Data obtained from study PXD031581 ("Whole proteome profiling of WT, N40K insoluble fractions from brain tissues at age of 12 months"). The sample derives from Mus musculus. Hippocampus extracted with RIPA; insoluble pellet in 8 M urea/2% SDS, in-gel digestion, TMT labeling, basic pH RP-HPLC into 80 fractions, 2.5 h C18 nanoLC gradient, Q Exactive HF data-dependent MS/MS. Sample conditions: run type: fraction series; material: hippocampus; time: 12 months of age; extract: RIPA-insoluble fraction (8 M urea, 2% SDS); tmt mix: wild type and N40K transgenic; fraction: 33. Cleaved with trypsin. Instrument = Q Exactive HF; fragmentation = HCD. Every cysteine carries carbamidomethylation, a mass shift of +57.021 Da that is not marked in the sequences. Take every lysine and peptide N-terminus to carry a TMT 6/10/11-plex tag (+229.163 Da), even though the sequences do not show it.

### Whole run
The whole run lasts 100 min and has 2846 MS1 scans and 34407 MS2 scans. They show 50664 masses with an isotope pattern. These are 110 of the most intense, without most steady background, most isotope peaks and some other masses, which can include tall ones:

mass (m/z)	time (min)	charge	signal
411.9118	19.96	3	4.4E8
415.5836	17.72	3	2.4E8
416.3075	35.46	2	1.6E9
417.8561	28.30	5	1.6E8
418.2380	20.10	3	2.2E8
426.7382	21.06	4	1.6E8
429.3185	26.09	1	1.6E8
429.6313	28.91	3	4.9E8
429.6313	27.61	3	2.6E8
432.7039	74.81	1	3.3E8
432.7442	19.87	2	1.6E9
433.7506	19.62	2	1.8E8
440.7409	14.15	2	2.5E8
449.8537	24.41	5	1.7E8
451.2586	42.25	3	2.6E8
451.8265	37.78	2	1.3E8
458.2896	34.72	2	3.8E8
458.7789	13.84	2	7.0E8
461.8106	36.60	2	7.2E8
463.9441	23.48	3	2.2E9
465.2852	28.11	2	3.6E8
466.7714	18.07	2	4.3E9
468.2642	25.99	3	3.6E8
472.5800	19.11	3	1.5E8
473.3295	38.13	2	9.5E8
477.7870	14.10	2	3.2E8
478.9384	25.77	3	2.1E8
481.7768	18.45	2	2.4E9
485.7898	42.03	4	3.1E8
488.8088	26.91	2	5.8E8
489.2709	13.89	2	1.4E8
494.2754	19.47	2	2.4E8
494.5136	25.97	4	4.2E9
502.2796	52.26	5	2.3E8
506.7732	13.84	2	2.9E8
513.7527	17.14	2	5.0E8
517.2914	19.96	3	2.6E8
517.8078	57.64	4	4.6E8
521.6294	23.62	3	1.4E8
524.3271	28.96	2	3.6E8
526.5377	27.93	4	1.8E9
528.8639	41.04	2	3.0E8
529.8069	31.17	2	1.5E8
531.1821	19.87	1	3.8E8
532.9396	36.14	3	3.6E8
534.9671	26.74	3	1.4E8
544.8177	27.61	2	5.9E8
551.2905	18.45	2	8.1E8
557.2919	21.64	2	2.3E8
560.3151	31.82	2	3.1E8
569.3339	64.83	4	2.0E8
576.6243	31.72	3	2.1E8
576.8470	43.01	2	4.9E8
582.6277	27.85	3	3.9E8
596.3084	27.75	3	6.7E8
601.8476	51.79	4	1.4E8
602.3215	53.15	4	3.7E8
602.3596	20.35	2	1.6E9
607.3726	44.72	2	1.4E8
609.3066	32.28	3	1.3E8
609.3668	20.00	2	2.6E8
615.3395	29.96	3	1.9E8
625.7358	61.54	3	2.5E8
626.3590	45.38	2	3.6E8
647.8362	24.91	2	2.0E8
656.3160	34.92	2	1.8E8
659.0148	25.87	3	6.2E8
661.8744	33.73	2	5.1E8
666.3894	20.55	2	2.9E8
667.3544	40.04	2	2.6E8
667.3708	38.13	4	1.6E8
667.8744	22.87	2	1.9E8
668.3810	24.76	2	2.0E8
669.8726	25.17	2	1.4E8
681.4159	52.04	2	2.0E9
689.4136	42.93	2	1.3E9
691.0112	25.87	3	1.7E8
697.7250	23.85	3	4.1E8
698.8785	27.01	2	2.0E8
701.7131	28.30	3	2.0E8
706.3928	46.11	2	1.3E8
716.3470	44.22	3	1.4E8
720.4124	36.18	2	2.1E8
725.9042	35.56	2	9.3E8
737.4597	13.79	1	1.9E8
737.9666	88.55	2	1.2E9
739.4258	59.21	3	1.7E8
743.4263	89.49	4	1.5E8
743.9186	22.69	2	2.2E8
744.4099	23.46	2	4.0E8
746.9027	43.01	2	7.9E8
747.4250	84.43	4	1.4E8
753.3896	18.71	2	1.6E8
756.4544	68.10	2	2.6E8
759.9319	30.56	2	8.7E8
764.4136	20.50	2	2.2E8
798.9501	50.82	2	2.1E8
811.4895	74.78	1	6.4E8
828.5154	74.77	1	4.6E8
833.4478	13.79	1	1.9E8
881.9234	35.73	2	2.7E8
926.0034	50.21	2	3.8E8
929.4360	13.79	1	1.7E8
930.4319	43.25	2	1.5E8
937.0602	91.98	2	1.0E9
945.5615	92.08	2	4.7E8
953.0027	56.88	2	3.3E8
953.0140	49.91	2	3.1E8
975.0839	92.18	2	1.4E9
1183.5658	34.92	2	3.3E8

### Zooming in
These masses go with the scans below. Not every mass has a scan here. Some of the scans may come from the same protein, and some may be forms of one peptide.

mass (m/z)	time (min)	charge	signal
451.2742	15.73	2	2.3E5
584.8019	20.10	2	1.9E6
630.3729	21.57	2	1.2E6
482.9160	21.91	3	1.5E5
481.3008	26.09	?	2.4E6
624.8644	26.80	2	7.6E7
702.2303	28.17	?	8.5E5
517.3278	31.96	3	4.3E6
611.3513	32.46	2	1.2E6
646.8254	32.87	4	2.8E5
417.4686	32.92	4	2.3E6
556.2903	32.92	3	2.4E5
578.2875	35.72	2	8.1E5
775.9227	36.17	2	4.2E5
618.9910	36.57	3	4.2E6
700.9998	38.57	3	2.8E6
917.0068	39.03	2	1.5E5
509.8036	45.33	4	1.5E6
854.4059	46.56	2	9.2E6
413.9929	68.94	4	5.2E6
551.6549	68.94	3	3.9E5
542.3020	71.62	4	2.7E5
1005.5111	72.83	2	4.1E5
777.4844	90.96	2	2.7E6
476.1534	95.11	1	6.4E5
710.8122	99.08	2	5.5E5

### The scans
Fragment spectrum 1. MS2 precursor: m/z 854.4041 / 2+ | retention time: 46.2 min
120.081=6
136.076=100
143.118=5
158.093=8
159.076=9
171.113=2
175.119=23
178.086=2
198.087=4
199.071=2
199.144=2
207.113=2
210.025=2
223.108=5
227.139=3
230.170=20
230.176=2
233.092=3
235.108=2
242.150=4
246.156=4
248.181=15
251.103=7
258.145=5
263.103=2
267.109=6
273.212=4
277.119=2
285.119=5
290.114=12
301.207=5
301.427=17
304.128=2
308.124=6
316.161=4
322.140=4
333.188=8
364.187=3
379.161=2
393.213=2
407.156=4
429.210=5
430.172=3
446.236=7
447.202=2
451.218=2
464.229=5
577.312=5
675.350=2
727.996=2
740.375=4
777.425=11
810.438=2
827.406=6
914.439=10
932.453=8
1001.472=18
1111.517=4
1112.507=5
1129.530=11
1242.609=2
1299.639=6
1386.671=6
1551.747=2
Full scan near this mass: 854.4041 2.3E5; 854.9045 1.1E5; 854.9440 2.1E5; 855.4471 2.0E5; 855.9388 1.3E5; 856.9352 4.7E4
Best candidate: none found

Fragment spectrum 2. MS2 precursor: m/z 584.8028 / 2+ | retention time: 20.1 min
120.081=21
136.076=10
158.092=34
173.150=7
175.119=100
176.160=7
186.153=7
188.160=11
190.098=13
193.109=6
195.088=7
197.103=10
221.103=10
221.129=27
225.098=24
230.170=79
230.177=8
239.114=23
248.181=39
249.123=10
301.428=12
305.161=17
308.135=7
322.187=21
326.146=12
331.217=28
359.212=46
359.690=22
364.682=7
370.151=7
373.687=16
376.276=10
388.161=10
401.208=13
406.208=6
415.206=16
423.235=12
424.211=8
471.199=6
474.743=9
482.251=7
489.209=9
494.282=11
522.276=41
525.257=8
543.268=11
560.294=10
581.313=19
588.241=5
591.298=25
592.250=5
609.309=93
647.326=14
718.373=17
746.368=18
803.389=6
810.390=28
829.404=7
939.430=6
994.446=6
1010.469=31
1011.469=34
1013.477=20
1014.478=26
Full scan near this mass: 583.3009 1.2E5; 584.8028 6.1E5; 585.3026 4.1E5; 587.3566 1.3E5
Best candidate: EYSHTFR (confidence 99%)
Protein: Small ribosomal subunit protein mS39 (Ptcd3, Q14C51)
Annotation:
120.081 → Imm-F
136.076 → Imm-Y
158.092 → y1-NH3+
175.119 → y1+
197.103 → internal SH-CO
221.103 → internal HT-H2O
221.129 → internal TF-CO
225.098 → internal SH
230.170 → intact tag
239.114 → internal HT
249.123 → internal TF
305.161 → y2-NH3+
308.135 → internal SHT-H2O
322.187 → y2+
326.146 → internal SHT
331.217 → a1+
359.212 → b1+
364.682 → b4-H2O++
370.151 → internal YSH-H2O
373.687 → b4++
388.161 → internal YSH
406.208 → y3-NH3+
415.206 → b5-H2O++
423.235 → y3+
424.211 → b5++
489.209 → internal YSHT
494.282 → a2+
522.276 → b2+
543.268 → y4-NH3+
560.294 → y4+
581.313 → a3+
591.298 → b3-H2O+
609.309 → b3+
647.326 → y5+
718.373 → a4+
746.368 → b4+
810.390 → y6+
829.404 → b5-H2O+

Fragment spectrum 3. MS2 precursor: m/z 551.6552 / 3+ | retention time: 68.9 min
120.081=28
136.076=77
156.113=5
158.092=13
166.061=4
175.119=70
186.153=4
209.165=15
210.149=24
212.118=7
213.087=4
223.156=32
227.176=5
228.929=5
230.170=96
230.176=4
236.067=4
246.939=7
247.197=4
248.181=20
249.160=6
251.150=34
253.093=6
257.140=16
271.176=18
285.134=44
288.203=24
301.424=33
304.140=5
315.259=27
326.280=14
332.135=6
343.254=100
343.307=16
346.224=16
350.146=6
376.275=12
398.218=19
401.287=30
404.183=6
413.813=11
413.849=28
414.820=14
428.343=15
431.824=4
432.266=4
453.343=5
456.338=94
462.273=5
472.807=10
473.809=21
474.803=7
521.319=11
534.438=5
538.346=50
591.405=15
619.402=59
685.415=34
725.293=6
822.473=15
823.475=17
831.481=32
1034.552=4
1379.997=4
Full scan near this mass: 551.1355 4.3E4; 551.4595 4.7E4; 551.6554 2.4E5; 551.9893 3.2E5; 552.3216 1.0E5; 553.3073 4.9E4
Best candidate: LLYPDHFHLLR (confidence 99%)
Protein: Serine/threonine-protein phosphatase 5 (Ppp5c, Q60676)
Annotation:
120.081 → Imm-F
136.076 → Imm-Y
158.092 → y1-NH3+
175.119 → y1+
213.087 → internal PD
223.156 → internal HL-CO
227.176 → internal LL
230.170 → intact tag
251.150 → internal HL
253.093 → internal DH
257.140 → internal HF-CO
271.176 → y2-NH3+
285.134 → internal HF
288.203 → y2+
315.259 → a1+
343.254 → b1+
350.146 → internal PDH
398.218 → internal FHL
401.287 → y3+
428.343 → a2+
456.338 → b2+
521.319 → y4-NH3+
538.346 → y4+
591.405 → a3+
619.402 → b3+
685.415 → y5+
822.473 → y6+
831.481 → b5+
1034.552 → y8+

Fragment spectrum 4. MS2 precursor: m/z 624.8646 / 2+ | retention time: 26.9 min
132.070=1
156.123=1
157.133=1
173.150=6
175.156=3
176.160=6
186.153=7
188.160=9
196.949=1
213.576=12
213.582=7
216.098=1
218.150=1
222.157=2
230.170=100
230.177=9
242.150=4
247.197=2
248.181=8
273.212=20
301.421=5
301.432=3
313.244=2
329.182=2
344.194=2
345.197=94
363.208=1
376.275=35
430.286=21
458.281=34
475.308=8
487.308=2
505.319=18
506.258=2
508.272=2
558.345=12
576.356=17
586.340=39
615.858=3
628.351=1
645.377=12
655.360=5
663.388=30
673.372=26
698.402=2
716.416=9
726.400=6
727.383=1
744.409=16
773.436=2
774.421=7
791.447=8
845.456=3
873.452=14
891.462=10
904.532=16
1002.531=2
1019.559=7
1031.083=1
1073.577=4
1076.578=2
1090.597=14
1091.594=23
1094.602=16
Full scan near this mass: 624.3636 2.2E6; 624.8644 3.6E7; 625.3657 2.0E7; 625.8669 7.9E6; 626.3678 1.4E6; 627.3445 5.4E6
Best candidate: DLQSAEK (confidence 99%)
Protein: Synaptotagmin-1 (Syt1, P46096)
Annotation:
216.098 → internal QS
230.170 → intact tag
242.150 → internal LQ
329.182 → internal LQS
345.197 → b1+
376.275 → y1+
430.286 → a2+
458.281 → b2+
487.308 → y2-H2O+
505.319 → y2+
558.345 → a3+
576.356 → y3+
586.340 → b3+
615.858 → prec-H2O++
645.377 → y4-H2O+
655.360 → b4-H2O+
663.388 → y4+
673.372 → b4+
716.416 → a5+
726.400 → b5-H2O+
727.383 → b5-NH3+
744.409 → b5+
773.436 → y5-H2O+
774.421 → y5-NH3+
791.447 → y5+
845.456 → a6+
873.452 → b6+
904.532 → y6+

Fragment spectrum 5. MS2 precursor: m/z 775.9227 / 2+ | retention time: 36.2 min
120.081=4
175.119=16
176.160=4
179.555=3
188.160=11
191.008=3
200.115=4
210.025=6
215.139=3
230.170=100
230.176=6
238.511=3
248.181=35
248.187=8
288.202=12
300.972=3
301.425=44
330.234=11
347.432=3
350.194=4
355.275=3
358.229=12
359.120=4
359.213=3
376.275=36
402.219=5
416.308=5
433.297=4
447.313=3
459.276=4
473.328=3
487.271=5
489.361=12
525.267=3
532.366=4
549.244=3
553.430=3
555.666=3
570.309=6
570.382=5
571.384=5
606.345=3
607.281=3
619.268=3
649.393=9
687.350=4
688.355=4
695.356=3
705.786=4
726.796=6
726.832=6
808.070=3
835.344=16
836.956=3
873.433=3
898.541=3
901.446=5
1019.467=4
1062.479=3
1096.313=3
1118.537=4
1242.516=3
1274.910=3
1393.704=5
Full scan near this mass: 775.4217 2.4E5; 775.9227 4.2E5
Best candidate: GDGCTDLAVGK (confidence 55%)
Protein: Protein FAM43A (Fam43a, Q8BUP8), if the peptide is right
Annotation:
230.170 → intact tag
376.275 → y1+
402.219 → b2+
433.297 → y2+
532.366 → y3+
619.268 → b4+
835.344 → b6+
1019.467 → b8+
1118.537 → b9+

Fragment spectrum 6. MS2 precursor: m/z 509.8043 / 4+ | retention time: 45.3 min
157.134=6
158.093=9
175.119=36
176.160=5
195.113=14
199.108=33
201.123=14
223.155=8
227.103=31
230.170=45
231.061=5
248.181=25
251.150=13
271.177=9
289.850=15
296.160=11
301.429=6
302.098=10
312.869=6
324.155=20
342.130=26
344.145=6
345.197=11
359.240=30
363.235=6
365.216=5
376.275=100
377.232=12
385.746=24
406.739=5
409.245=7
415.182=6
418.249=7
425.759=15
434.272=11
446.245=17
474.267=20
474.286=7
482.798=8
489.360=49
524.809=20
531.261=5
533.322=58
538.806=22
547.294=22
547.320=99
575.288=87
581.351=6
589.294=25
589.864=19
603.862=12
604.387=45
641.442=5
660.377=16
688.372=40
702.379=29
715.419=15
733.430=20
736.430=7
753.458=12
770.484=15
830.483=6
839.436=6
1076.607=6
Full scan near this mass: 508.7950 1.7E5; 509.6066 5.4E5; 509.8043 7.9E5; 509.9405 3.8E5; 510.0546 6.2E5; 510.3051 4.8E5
Best candidate: RRVEPPELPEDLK (confidence 99%)
Protein: Protein THEM6 (Them6, Q80ZW2)
Annotation:
230.170 → intact tag
289.850 → b5+++
324.155 → internal EPP
342.130 → internal PED
365.216 → b7+++
376.275 → y1+
377.232 → b4-NH3++
385.746 → b4++
406.739 → y5-H2O++
425.759 → b5-NH3++
434.272 → b5++
474.286 → b6-NH3++
482.798 → b6++
489.360 → y2+
538.806 → b7-NH3++
547.320 → b7++
603.862 → b8++
604.387 → y3+
641.442 → b3+
715.419 → y4-H2O+
733.430 → y4+
753.458 → b4-NH3+
770.484 → b4+
830.483 → y5+
1076.607 → b7-NH3+

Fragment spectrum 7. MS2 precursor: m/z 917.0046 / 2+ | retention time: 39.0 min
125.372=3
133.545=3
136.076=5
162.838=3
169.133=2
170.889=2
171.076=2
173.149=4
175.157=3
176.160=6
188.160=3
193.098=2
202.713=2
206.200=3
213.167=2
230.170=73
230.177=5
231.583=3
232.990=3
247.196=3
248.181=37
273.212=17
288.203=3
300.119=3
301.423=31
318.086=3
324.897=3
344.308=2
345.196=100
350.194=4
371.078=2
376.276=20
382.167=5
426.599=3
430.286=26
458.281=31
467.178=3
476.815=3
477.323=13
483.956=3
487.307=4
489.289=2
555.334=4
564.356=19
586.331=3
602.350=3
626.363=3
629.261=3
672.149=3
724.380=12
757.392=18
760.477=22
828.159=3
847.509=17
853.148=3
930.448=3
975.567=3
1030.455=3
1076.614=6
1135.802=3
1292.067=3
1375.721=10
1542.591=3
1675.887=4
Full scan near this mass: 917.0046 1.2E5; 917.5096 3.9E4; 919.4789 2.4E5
Best candidate: DIPSDTQSPVSTK (confidence 99%)
Protein: Myb-binding protein 1A (Mybbp1a, Q7TPV4)
Annotation:
230.170 → intact tag
300.119 → internal PSD
345.196 → b1+
376.276 → y1+
430.286 → a2+
458.281 → b2+
477.323 → y2+
555.334 → b3+
564.356 → y3+
757.392 → b5+
760.477 → y5+
847.509 → y6+
975.567 → y7+
1076.614 → y8+
1375.721 → y11+

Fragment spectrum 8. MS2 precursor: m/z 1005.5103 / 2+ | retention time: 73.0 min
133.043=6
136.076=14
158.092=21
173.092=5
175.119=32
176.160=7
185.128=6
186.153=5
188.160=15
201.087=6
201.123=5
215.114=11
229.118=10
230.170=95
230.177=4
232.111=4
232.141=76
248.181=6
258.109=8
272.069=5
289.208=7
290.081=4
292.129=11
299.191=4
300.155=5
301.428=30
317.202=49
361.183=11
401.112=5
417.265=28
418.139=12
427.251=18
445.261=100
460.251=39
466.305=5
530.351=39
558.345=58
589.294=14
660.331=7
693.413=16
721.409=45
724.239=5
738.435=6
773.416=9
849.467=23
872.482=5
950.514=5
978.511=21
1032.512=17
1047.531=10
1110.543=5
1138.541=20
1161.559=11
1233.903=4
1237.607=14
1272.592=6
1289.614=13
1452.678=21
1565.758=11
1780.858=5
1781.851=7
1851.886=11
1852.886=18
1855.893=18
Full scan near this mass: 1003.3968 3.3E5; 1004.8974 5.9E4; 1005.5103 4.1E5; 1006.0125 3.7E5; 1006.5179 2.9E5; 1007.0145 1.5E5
Best candidate: SQLYQECVLAEVEGR (confidence 99%)
Protein: Regulator of G-protein signaling 12 (Rgs12, Q8CGE9)
Annotation:
133.043 → Imm-C(cam)
136.076 → Imm-Y
158.092 → y1-NH3+
173.092 → internal AE-CO
175.119 → y1+
185.128 → internal LA
201.087 → internal AE
201.123 → internal EV-CO
215.114 → y2-NH3+
229.118 → internal EV
230.170 → intact tag
232.141 → y2+
258.109 → internal QE
272.069 → internal EC-H2O
289.208 → a1+
290.081 → internal EC
292.129 → internal YQ
300.155 → internal AEV
317.202 → b1+
361.183 → y3+
417.265 → a2+
418.139 → internal QEC
427.251 → b2-H2O+
445.261 → b2+
460.251 → y4+
530.351 → a3+
558.345 → b3+
589.294 → y5+
660.331 → y6+
693.413 → a4+
721.409 → b4+
773.416 → y7+
849.467 → b5+
872.482 → y8+
950.514 → a6+
978.511 → b6+
1032.512 → y9+
1110.543 → a7+
1138.541 → b7+
1161.559 → y10+
1237.607 → b8+
1272.592 → y11-NH3+
1289.614 → y11+
1452.678 → y12+
1565.758 → y13+

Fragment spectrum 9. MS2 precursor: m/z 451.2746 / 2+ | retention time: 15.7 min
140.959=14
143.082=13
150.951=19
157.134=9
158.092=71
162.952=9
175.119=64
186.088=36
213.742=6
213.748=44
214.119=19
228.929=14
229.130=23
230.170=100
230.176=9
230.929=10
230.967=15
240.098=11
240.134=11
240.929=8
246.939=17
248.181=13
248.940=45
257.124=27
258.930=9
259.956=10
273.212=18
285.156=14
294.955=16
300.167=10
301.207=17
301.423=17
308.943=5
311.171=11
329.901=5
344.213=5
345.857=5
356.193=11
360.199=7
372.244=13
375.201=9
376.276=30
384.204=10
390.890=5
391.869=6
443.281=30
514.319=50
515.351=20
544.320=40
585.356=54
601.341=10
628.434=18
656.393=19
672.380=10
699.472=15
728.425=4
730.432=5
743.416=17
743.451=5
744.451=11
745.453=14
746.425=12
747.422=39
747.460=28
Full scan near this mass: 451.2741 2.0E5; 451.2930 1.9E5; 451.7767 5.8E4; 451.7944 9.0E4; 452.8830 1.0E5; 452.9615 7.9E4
Best candidate: AAAAAAAR (confidence 99%)
Protein: Protein phosphatase 1 regulatory subunit 12C (Ppp1r12c, Q3UMT1) (or a close relative)
Annotation:
158.092 → y1-NH3+
175.119 → y1+
214.119 → internal AAA
229.130 → y2-NH3+
230.170 → intact tag
273.212 → a1+
285.156 → internal AAAA
300.167 → y3-NH3+
301.207 → b1+
372.244 → b2+
443.281 → b3+
514.319 → b4+
585.356 → b5+
601.341 → y7+
656.393 → b6+

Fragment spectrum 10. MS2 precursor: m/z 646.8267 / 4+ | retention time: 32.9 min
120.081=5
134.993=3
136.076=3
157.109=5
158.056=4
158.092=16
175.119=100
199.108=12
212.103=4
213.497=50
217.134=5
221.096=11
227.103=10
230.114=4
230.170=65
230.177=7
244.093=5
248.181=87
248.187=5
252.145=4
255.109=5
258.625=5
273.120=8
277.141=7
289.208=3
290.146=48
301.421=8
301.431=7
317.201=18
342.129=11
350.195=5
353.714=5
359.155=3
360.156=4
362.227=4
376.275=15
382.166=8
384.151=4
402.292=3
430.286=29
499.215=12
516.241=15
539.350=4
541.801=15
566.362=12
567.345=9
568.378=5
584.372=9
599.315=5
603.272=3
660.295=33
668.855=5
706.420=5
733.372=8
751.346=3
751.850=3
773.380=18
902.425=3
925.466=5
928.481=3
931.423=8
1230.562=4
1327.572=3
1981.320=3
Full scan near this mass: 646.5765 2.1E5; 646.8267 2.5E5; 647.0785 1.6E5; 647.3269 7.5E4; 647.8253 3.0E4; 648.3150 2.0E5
Best candidate: SLHRPFDDREAQELGSPEDR selected as M+1 (confidence 99%)
Protein: Rho guanine nucleotide exchange factor 2 (Arhgef2, Q60875)
Annotation:
120.081 → Imm-F
157.109 → y1-H2O+
158.092 → y1-NH3+
175.119 → y1+
199.108 → internal PE-CO
227.103 → internal PE
230.170 → intact tag
258.625 → y4++
273.120 → y2-NH3+
289.208 → a1+
290.146 → y2+
317.201 → b1+
342.129 → internal PED
353.714 → b4-NH3++
360.156 → internal PFD
362.227 → b4++
402.292 → a2+
430.286 → b2+
499.215 → y4-NH3+
516.241 → y4+
539.350 → a3+
541.801 → b7++
567.345 → b3+
599.315 → b8++
603.272 → y5+
660.295 → y6+
668.855 → b9-NH3++
706.420 → b4-NH3+
733.372 → b10-NH3++
751.346 → y13++
751.850 → y13++ 13C
773.380 → y7+
902.425 → y8+
1230.562 → y11+

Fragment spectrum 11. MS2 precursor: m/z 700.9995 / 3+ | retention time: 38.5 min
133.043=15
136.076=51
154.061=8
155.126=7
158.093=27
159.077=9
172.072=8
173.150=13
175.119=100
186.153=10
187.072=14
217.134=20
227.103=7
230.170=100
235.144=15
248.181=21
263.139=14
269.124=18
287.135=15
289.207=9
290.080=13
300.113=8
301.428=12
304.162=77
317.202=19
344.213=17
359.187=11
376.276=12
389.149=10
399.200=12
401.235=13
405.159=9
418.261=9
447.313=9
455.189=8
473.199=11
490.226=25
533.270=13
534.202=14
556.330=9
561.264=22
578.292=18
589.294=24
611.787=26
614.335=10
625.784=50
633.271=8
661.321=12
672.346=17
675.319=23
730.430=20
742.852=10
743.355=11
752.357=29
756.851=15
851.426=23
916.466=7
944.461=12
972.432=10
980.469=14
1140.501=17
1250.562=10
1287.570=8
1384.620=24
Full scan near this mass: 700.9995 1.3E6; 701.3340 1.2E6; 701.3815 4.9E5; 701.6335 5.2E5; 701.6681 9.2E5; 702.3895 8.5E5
Best candidate: NGCRPFCEVYVGEER (confidence 99%)
Protein: Cyclin-G-associated kinase (Gak, Q99KY4)
Annotation:
133.043 → Imm-C(cam)
136.076 → Imm-Y
158.093 → y1-NH3+
159.077 → internal GE-CO
175.119 → y1+
187.072 → internal GE
230.170 → intact tag
235.144 → internal VY-CO
263.139 → internal VY
287.135 → y2-NH3+
290.080 → internal CE
304.162 → y2+
344.213 → b1+
359.187 → b4++
389.149 → internal CEV
399.200 → b5-NH3++
401.235 → b2+
405.159 → internal PFC
473.199 → y4-NH3+
490.226 → y4+
533.270 → a3+
534.202 → internal PFCE
561.264 → b3+
589.294 → y5+
625.784 → b8++
633.271 → internal PFCEV
675.319 → b9++
752.357 → y6+
756.851 → b10++
851.426 → y7+
944.461 → b6-NH3+
980.469 → y8+
1140.501 → y9+
1250.562 → b8+
1287.570 → y10+
1384.620 → y11+

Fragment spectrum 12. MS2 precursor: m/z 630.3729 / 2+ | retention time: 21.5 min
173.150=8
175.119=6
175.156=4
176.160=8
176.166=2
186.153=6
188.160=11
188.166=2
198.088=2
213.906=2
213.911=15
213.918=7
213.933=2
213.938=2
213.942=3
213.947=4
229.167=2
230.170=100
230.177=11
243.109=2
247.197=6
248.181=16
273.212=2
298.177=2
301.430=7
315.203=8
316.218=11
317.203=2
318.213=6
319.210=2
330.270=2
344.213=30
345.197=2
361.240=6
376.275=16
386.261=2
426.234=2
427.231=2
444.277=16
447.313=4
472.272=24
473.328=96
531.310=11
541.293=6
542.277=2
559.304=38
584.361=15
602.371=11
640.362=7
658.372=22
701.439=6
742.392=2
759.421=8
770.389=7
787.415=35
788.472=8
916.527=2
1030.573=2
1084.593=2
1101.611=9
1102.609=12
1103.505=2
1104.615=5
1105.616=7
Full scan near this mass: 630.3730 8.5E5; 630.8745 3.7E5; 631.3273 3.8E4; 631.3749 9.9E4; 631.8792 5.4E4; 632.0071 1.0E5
Best candidate: NQSVEPK (confidence 99%)
Protein: Zinc finger MYND domain-containing protein 11 (Zmynd11, Q8R5C8)
Annotation:
230.170 → intact tag
316.218 → a1+
344.213 → b1+
376.275 → y1+
444.277 → a2+
472.272 → b2+
473.328 → y2+
531.310 → a3+
541.293 → b3-H2O+
542.277 → b3-NH3+
559.304 → b3+
584.361 → y3-H2O+
602.371 → y3+
640.362 → b4-H2O+
658.372 → b4+
701.439 → y4+
759.421 → a5+
770.389 → b5-NH3+
787.415 → b5+
788.472 → y5+
916.527 → y6+

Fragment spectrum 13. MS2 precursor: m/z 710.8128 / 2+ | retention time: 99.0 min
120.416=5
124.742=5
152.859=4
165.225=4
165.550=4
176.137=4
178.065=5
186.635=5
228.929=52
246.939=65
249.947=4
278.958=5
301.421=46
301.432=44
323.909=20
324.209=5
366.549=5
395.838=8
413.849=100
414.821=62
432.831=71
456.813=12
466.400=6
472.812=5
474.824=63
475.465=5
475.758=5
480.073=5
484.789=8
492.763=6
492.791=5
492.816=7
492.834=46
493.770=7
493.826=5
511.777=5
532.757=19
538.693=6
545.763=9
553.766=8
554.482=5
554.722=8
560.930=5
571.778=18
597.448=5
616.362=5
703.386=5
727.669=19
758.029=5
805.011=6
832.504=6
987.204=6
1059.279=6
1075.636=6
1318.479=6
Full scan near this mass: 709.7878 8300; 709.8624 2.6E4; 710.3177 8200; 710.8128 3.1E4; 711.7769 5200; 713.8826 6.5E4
Best candidate: unassigned

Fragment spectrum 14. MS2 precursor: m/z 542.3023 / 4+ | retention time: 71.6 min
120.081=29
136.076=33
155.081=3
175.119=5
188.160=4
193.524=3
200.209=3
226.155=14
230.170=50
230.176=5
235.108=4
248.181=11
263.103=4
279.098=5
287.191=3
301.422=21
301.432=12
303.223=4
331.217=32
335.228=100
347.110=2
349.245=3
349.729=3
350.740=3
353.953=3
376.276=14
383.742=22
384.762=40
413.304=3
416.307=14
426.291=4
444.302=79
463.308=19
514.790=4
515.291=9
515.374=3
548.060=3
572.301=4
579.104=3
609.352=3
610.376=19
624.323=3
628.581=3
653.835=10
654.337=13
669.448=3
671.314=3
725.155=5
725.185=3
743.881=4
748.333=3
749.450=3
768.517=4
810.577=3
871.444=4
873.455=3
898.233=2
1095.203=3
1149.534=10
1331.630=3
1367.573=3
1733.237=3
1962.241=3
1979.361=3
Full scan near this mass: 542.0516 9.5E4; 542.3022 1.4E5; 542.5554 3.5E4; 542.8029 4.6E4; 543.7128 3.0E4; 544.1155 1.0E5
Best candidate: TLVM(+15.99)AVYDFDRFSK (confidence 90%)
Protein: Synaptotagmin-1 (Syt1, P46096)
Annotation:
120.081 → Imm-F
136.076 → Imm-Y
230.170 → intact tag
235.108 → internal FS
263.103 → internal DF
279.098 → internal YD
303.223 → a1+
331.217 → b1+
376.276 → y1+
383.742 → y4++
416.307 → a2+
426.291 → b2-H2O+
444.302 → b2+
463.308 → y2+
514.790 → y6++
515.374 → a3+
572.301 → y7++
610.376 → y3+
653.835 → y8++
654.337 → y8++ 13C
749.450 → y4-NH3+

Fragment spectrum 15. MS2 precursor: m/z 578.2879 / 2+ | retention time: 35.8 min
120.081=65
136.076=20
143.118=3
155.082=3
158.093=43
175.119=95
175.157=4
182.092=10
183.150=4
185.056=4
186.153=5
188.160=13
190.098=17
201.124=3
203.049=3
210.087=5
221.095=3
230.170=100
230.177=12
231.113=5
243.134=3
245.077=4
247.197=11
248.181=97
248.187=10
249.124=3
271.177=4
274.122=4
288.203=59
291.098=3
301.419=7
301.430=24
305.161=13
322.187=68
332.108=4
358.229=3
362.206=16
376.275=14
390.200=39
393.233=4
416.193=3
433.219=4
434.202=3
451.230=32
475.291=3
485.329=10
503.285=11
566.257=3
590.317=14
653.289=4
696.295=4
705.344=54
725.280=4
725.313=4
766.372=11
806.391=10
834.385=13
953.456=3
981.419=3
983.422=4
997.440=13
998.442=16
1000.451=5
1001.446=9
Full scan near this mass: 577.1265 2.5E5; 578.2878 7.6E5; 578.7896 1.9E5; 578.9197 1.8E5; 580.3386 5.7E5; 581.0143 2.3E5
Best candidate: CLSDEFR (confidence 99%)
Protein: Zinc finger MYND domain-containing protein 11 (Zmynd11, Q8R5C8)
Annotation:
120.081 → Imm-F
158.093 → y1-NH3+
175.119 → y1+
201.124 → internal LS
230.170 → intact tag
245.077 → internal DE
305.161 → y2-NH3+
322.187 → y2+
332.108 → internal SDE
362.206 → a1+
390.200 → b1+
433.219 → y3-H2O+
434.202 → y3-NH3+
451.230 → y3+
475.291 → a2+
503.285 → b2+
566.257 → y4+
590.317 → b3+
653.289 → y5+
705.344 → b4+
766.372 → y6+
806.391 → a5+
834.385 → b5+

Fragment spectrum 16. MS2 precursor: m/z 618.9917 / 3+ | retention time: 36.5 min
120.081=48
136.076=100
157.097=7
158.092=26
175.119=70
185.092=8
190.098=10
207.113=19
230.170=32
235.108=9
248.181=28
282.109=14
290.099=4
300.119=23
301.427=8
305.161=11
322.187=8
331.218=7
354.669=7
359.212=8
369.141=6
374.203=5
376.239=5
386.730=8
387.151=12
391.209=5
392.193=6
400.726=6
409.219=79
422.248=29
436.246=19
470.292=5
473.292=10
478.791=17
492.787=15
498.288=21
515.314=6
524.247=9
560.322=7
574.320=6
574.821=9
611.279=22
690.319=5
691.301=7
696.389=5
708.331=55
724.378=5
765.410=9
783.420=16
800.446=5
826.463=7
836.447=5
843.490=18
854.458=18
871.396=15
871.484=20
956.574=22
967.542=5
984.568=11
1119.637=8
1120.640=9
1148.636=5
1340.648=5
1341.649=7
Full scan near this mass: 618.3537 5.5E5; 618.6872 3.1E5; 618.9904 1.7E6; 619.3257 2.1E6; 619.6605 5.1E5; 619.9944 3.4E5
Best candidate: ERPTSAIYPSDSFR (confidence 99%)
Protein: Rho guanine nucleotide exchange factor 2 (Arhgef2, Q60875)
Annotation:
120.081 → Imm-F
136.076 → Imm-Y
157.097 → internal PS-CO
158.092 → y1-NH3+
175.119 → y1+
185.092 → internal PS
207.113 → internal SF-CO
230.170 → intact tag
235.108 → internal SF
282.109 → internal PSD-H2O
290.099 → internal SDS
300.119 → internal PSD
305.161 → y2-NH3+
322.187 → y2+
331.218 → a1+
354.669 → y6++
359.212 → b1+
387.151 → internal PSDS
391.209 → y3-H2O+
392.193 → y3-NH3+
400.726 → b5++
409.219 → y3+
436.246 → b6++
492.787 → b7++
498.288 → b2-NH3+
515.314 → b2+
524.247 → y4+
574.320 → b8++
611.279 → y5+
690.319 → y6-H2O+
691.301 → y6-NH3+
696.389 → b4-NH3+
708.331 → y6+
783.420 → b5-NH3+
800.446 → b5+
843.490 → a6+
854.458 → b6-NH3+
871.396 → y7+
871.484 → b6+
956.574 → a7+
967.542 → b7-NH3+
984.568 → b7+
1340.648 → y12+
1341.649 → y12+ 13C

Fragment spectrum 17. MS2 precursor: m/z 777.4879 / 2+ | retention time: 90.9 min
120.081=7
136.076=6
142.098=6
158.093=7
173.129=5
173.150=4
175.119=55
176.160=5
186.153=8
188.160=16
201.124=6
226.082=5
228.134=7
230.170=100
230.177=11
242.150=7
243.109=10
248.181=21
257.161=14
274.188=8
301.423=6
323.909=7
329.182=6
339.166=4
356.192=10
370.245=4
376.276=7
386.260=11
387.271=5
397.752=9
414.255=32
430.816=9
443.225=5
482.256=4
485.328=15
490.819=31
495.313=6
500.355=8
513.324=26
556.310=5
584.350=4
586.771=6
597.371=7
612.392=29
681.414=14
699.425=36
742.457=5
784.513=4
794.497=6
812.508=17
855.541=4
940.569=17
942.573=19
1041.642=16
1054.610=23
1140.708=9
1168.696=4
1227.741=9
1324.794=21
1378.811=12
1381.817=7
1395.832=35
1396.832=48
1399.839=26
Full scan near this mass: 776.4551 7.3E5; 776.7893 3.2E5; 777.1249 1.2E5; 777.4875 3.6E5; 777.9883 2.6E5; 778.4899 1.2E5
Best candidate: PSVVSLQNLIVR (confidence 99%)
Protein: Rho guanine nucleotide exchange factor 2 (Arhgef2, Q60875)
Annotation:
158.093 → y1-NH3+
173.129 → internal SL-CO
175.119 → y1+
201.124 → internal SL
228.134 → internal NL
230.170 → intact tag
242.150 → internal LQ
243.109 → internal QN
257.161 → y2-NH3+
274.188 → y2+
329.182 → internal SLQ
356.192 → internal LQN
370.245 → y3-NH3+
386.260 → a2+
387.271 → y3+
414.255 → b2+
443.225 → internal SLQN
485.328 → a3+
495.313 → b3-H2O+
500.355 → y4+
513.324 → b3+
597.371 → y5-NH3+
612.392 → b4+
681.414 → b5-H2O+
699.425 → b5+
742.457 → y6+
784.513 → a6+
794.497 → b6-H2O+
812.508 → b6+
855.541 → y7+
940.569 → b7+
942.573 → y8+
1041.642 → y9+
1054.610 → b8+
1140.708 → y10+
1227.741 → y11+

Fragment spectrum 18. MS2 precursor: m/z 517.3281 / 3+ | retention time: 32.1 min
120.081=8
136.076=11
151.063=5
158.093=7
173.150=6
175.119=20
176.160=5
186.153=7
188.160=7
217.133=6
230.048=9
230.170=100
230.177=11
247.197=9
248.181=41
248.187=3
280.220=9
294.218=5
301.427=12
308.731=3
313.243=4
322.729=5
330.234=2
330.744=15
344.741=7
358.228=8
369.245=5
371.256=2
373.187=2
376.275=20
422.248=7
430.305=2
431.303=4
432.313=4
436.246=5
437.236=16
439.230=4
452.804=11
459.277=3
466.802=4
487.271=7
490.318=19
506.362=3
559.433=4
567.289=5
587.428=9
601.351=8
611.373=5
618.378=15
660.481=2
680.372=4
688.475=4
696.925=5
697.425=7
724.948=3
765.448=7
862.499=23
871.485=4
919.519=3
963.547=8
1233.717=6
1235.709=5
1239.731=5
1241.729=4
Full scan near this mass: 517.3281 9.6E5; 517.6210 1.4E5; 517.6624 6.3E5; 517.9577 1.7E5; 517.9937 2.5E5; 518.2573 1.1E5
Best candidate: KTPFQNK (confidence 99%)
Protein: Zinc finger RNA-binding protein (Zfr, O88532)
Annotation:
120.081 → Imm-F
230.170 → intact tag
294.218 → b1++
344.741 → b2++
373.187 → internal PFQ
376.275 → y1+
466.802 → b4++
490.318 → y2+
559.433 → a1+
587.428 → b1+
601.351 → y3-NH3+
618.378 → y3+
660.481 → a2+
688.475 → b2+
765.448 → y4+
862.499 → y5+
963.547 → y6+

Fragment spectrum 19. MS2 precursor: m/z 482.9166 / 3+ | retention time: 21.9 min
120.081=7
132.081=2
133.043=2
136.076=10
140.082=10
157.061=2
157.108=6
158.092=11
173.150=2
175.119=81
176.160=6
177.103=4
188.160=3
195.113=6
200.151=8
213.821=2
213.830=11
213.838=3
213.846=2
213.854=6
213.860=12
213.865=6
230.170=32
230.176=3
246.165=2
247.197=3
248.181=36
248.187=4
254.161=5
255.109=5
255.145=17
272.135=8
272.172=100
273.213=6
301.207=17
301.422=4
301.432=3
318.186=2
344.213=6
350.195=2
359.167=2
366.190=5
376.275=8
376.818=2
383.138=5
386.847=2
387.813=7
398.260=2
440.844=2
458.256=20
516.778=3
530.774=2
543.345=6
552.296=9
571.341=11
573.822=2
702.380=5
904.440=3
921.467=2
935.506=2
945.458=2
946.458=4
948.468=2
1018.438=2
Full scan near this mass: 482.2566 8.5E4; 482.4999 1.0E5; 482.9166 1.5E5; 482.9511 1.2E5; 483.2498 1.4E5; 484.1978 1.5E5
Best candidate: NNLMSDRDPR (confidence 99%)
Protein: Protein ELYS (Ahctf1, Q8CJF7)
Annotation:
157.108 → y1-H2O+
158.092 → y1-NH3+
175.119 → y1+
230.170 → intact tag
254.161 → y2-H2O+
255.145 → y2-NH3+
272.135 → internal DR
272.172 → y2+
344.213 → b1+
359.167 → internal SDR
458.256 → b2+
530.774 → b7++
543.345 → a3+
571.341 → b3+
702.380 → b4+
904.440 → b6+

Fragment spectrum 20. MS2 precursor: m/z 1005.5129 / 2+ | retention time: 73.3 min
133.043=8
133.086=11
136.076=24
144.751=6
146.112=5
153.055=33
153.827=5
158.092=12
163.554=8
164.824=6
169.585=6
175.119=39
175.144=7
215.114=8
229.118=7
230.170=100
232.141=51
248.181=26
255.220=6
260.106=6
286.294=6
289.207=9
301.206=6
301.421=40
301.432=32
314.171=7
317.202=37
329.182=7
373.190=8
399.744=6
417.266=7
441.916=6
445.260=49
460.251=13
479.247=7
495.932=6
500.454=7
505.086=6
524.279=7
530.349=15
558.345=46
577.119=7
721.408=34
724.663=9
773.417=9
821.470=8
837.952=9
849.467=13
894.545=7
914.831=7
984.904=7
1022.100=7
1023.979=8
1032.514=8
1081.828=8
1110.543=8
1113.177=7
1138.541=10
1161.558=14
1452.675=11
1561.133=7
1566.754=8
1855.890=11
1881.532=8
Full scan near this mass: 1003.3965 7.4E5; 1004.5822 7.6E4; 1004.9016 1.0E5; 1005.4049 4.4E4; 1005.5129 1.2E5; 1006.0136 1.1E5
The same precursor as scan 8 and at about the same time. The peaks in common include scan 8's b7+, y1+, y2+, y4+, y7+, y9+, y10+ and y12+.
Best candidate: SQLYQECVLAEVEGR (confidence 99%)
Protein: Regulator of G-protein signaling 12 (Rgs12, Q8CGE9)
Annotation:
133.043 → Imm-C(cam)
136.076 → Imm-Y
158.092 → y1-NH3+
175.119 → y1+
215.114 → y2-NH3+
229.118 → internal EV
230.170 → intact tag
232.141 → y2+
260.106 → internal CV
289.207 → a1+
314.171 → internal LAE
317.202 → b1+
373.190 → internal CVL
417.266 → a2+
445.260 → b2+
460.251 → y4+
530.349 → a3+
558.345 → b3+
721.408 → b4+
773.417 → y7+
821.470 → a5+
849.467 → b5+
1032.514 → y9+
1110.543 → a7+
1138.541 → b7+
1161.558 → y10+
1452.675 → y12+

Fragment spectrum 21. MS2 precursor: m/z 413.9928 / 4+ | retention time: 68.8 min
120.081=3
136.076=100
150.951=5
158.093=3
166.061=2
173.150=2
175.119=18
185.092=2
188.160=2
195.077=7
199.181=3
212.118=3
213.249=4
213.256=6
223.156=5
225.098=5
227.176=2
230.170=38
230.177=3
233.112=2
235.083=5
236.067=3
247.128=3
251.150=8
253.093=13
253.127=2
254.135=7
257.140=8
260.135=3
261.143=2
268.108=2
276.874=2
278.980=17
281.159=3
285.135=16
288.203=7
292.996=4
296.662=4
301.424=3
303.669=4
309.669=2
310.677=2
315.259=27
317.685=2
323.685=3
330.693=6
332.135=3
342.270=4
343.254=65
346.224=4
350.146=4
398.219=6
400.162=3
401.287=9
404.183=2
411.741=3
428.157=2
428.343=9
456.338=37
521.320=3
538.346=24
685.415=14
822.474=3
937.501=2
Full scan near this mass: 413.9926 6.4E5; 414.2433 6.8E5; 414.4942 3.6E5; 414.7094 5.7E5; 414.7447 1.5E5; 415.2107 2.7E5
The same neutral mass as scan 3, at another charge and at about the same time. Shared peaks include that scan's b1+, b2+, y1+, y2+, y3+, y4+, y5+ and y6+.
Best candidate: LLYPDHFHLLR (confidence 99%)
Protein: Serine/threonine-protein phosphatase 5 (Ppp5c, Q60676)
Annotation:
120.081 → Imm-F
136.076 → Imm-Y
158.093 → y1-NH3+
175.119 → y1+
199.181 → internal LL-CO
223.156 → internal HL-CO
225.098 → internal DH-CO
227.176 → internal LL
230.170 → intact tag
251.150 → internal HL
253.093 → internal DH
257.140 → internal HF-CO
285.135 → internal HF
288.203 → y2+
315.259 → a1+
343.254 → b1+
350.146 → internal PDH
398.219 → internal FHL
400.162 → internal DHF
401.287 → y3+
411.741 → y6++
428.343 → a2+
456.338 → b2+
521.320 → y4-NH3+
538.346 → y4+
685.415 → y5+
822.474 → y6+
937.501 → y7+

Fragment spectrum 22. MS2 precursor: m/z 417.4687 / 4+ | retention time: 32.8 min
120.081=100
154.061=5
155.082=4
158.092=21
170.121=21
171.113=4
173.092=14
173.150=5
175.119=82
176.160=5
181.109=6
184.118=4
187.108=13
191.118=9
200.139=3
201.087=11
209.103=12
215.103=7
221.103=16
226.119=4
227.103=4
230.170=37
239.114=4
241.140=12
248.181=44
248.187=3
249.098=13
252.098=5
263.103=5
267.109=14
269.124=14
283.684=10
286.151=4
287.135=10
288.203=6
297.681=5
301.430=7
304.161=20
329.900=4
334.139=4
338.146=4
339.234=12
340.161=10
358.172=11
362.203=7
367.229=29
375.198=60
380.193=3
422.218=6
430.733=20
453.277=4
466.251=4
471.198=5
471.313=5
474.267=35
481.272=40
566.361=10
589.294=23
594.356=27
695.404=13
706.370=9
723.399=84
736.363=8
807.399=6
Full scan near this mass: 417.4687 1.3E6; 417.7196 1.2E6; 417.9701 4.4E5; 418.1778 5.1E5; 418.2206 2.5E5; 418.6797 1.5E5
Best candidate: HNLEHAFDVAER (confidence 99%)
Protein: Spectrin beta chain, erythrocytic (Sptb, P15508)
Annotation:
120.081 → Imm-F
158.092 → y1-NH3+
171.113 → internal VA
173.092 → internal AE-CO
175.119 → y1+
181.109 → internal HA-CO
184.118 → b1++
187.108 → internal DV-CO
201.087 → internal AE
209.103 → internal HA
215.103 → internal DV
230.170 → intact tag
239.114 → internal EH-CO
241.140 → b2++
249.098 → internal EH-H2O
263.103 → internal FD
267.109 → internal EH
286.151 → y2-H2O+
287.135 → y2-NH3+
297.681 → b3++
304.161 → y2+
334.139 → internal AFD
338.146 → internal EHA
339.234 → a1+
358.172 → y3-NH3+
362.203 → b4++
367.229 → b1+
375.198 → y3+
380.193 → internal LEH
422.218 → b5-NH3++
430.733 → b5++
453.277 → a2+
466.251 → b6++
471.198 → internal HAFD
474.267 → y4+
481.272 → b2+
566.361 → a3+
589.294 → y5+
594.356 → b3+
695.404 → a4+
706.370 → b4-NH3+
723.399 → b4+
736.363 → y6+
807.399 → y7+

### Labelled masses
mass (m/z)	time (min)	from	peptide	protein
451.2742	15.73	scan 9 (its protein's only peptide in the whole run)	AAAAAAAR	Ppp1r12c (or a close relative) (rests on one peptide)
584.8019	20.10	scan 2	EYSHTFR	Ptcd3
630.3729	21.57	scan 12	NQSVEPK	Zmynd11
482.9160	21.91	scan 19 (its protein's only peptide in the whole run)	NNLMSDRDPR	Ahctf1 (rests on one peptide)
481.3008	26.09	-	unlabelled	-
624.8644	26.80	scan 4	DLQSAEK	Syt1
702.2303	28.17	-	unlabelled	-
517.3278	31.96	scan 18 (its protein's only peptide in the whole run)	KTPFQNK	Zfr (rests on one peptide)
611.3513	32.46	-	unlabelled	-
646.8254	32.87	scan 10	SLHRPFDDREAQELGSPEDR selected as M+1	Arhgef2
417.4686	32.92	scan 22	HNLEHAFDVAER	Sptb
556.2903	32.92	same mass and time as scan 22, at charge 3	HNLEHAFDVAER	Sptb
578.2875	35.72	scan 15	CLSDEFR	Zmynd11
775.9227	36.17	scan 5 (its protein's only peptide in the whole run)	GDGCTDLAVGK (uncertain)	Fam43a, if the peptide is right (rests on one peptide)
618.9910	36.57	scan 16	ERPTSAIYPSDSFR	Arhgef2
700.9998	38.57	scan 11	NGCRPFCEVYVGEER	Gak
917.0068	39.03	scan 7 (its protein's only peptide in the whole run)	DIPSDTQSPVSTK	Mybbp1a (rests on one peptide)
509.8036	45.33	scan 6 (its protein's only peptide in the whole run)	RRVEPPELPEDLK	Them6 (rests on one peptide)
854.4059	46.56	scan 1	unlabelled	-
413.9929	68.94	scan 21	LLYPDHFHLLR	Ppp5c
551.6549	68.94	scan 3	LLYPDHFHLLR	Ppp5c
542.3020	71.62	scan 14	TLVM(+15.99)AVYDFDRFSK	Syt1
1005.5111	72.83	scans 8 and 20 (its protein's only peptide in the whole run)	SQLYQECVLAEVEGR	Rgs12 (rests on one peptide)
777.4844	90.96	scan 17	PSVVSLQNLIVR	Arhgef2
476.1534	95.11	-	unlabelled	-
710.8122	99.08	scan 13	unlabelled	-

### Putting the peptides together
- Scans 4 and 14: 2 peptides of Synaptotagmin-1 (Syt1, P46096). These scans cover residues 223-236 and 261-267 of its 421 residues.
- Scans 10, 16 and 17: 3 peptides of Rho guanine nucleotide exchange factor 2 (Arhgef2, Q60875). These scans cover residues 118-131, 519-530 and 916-935 of its 985 residues.
- Scans 12 and 15: 2 peptides of Zinc finger MYND domain-containing protein 11 (Zmynd11, Q8R5C8). These scans cover residues 126-132 and 401-407 of its 602 residues.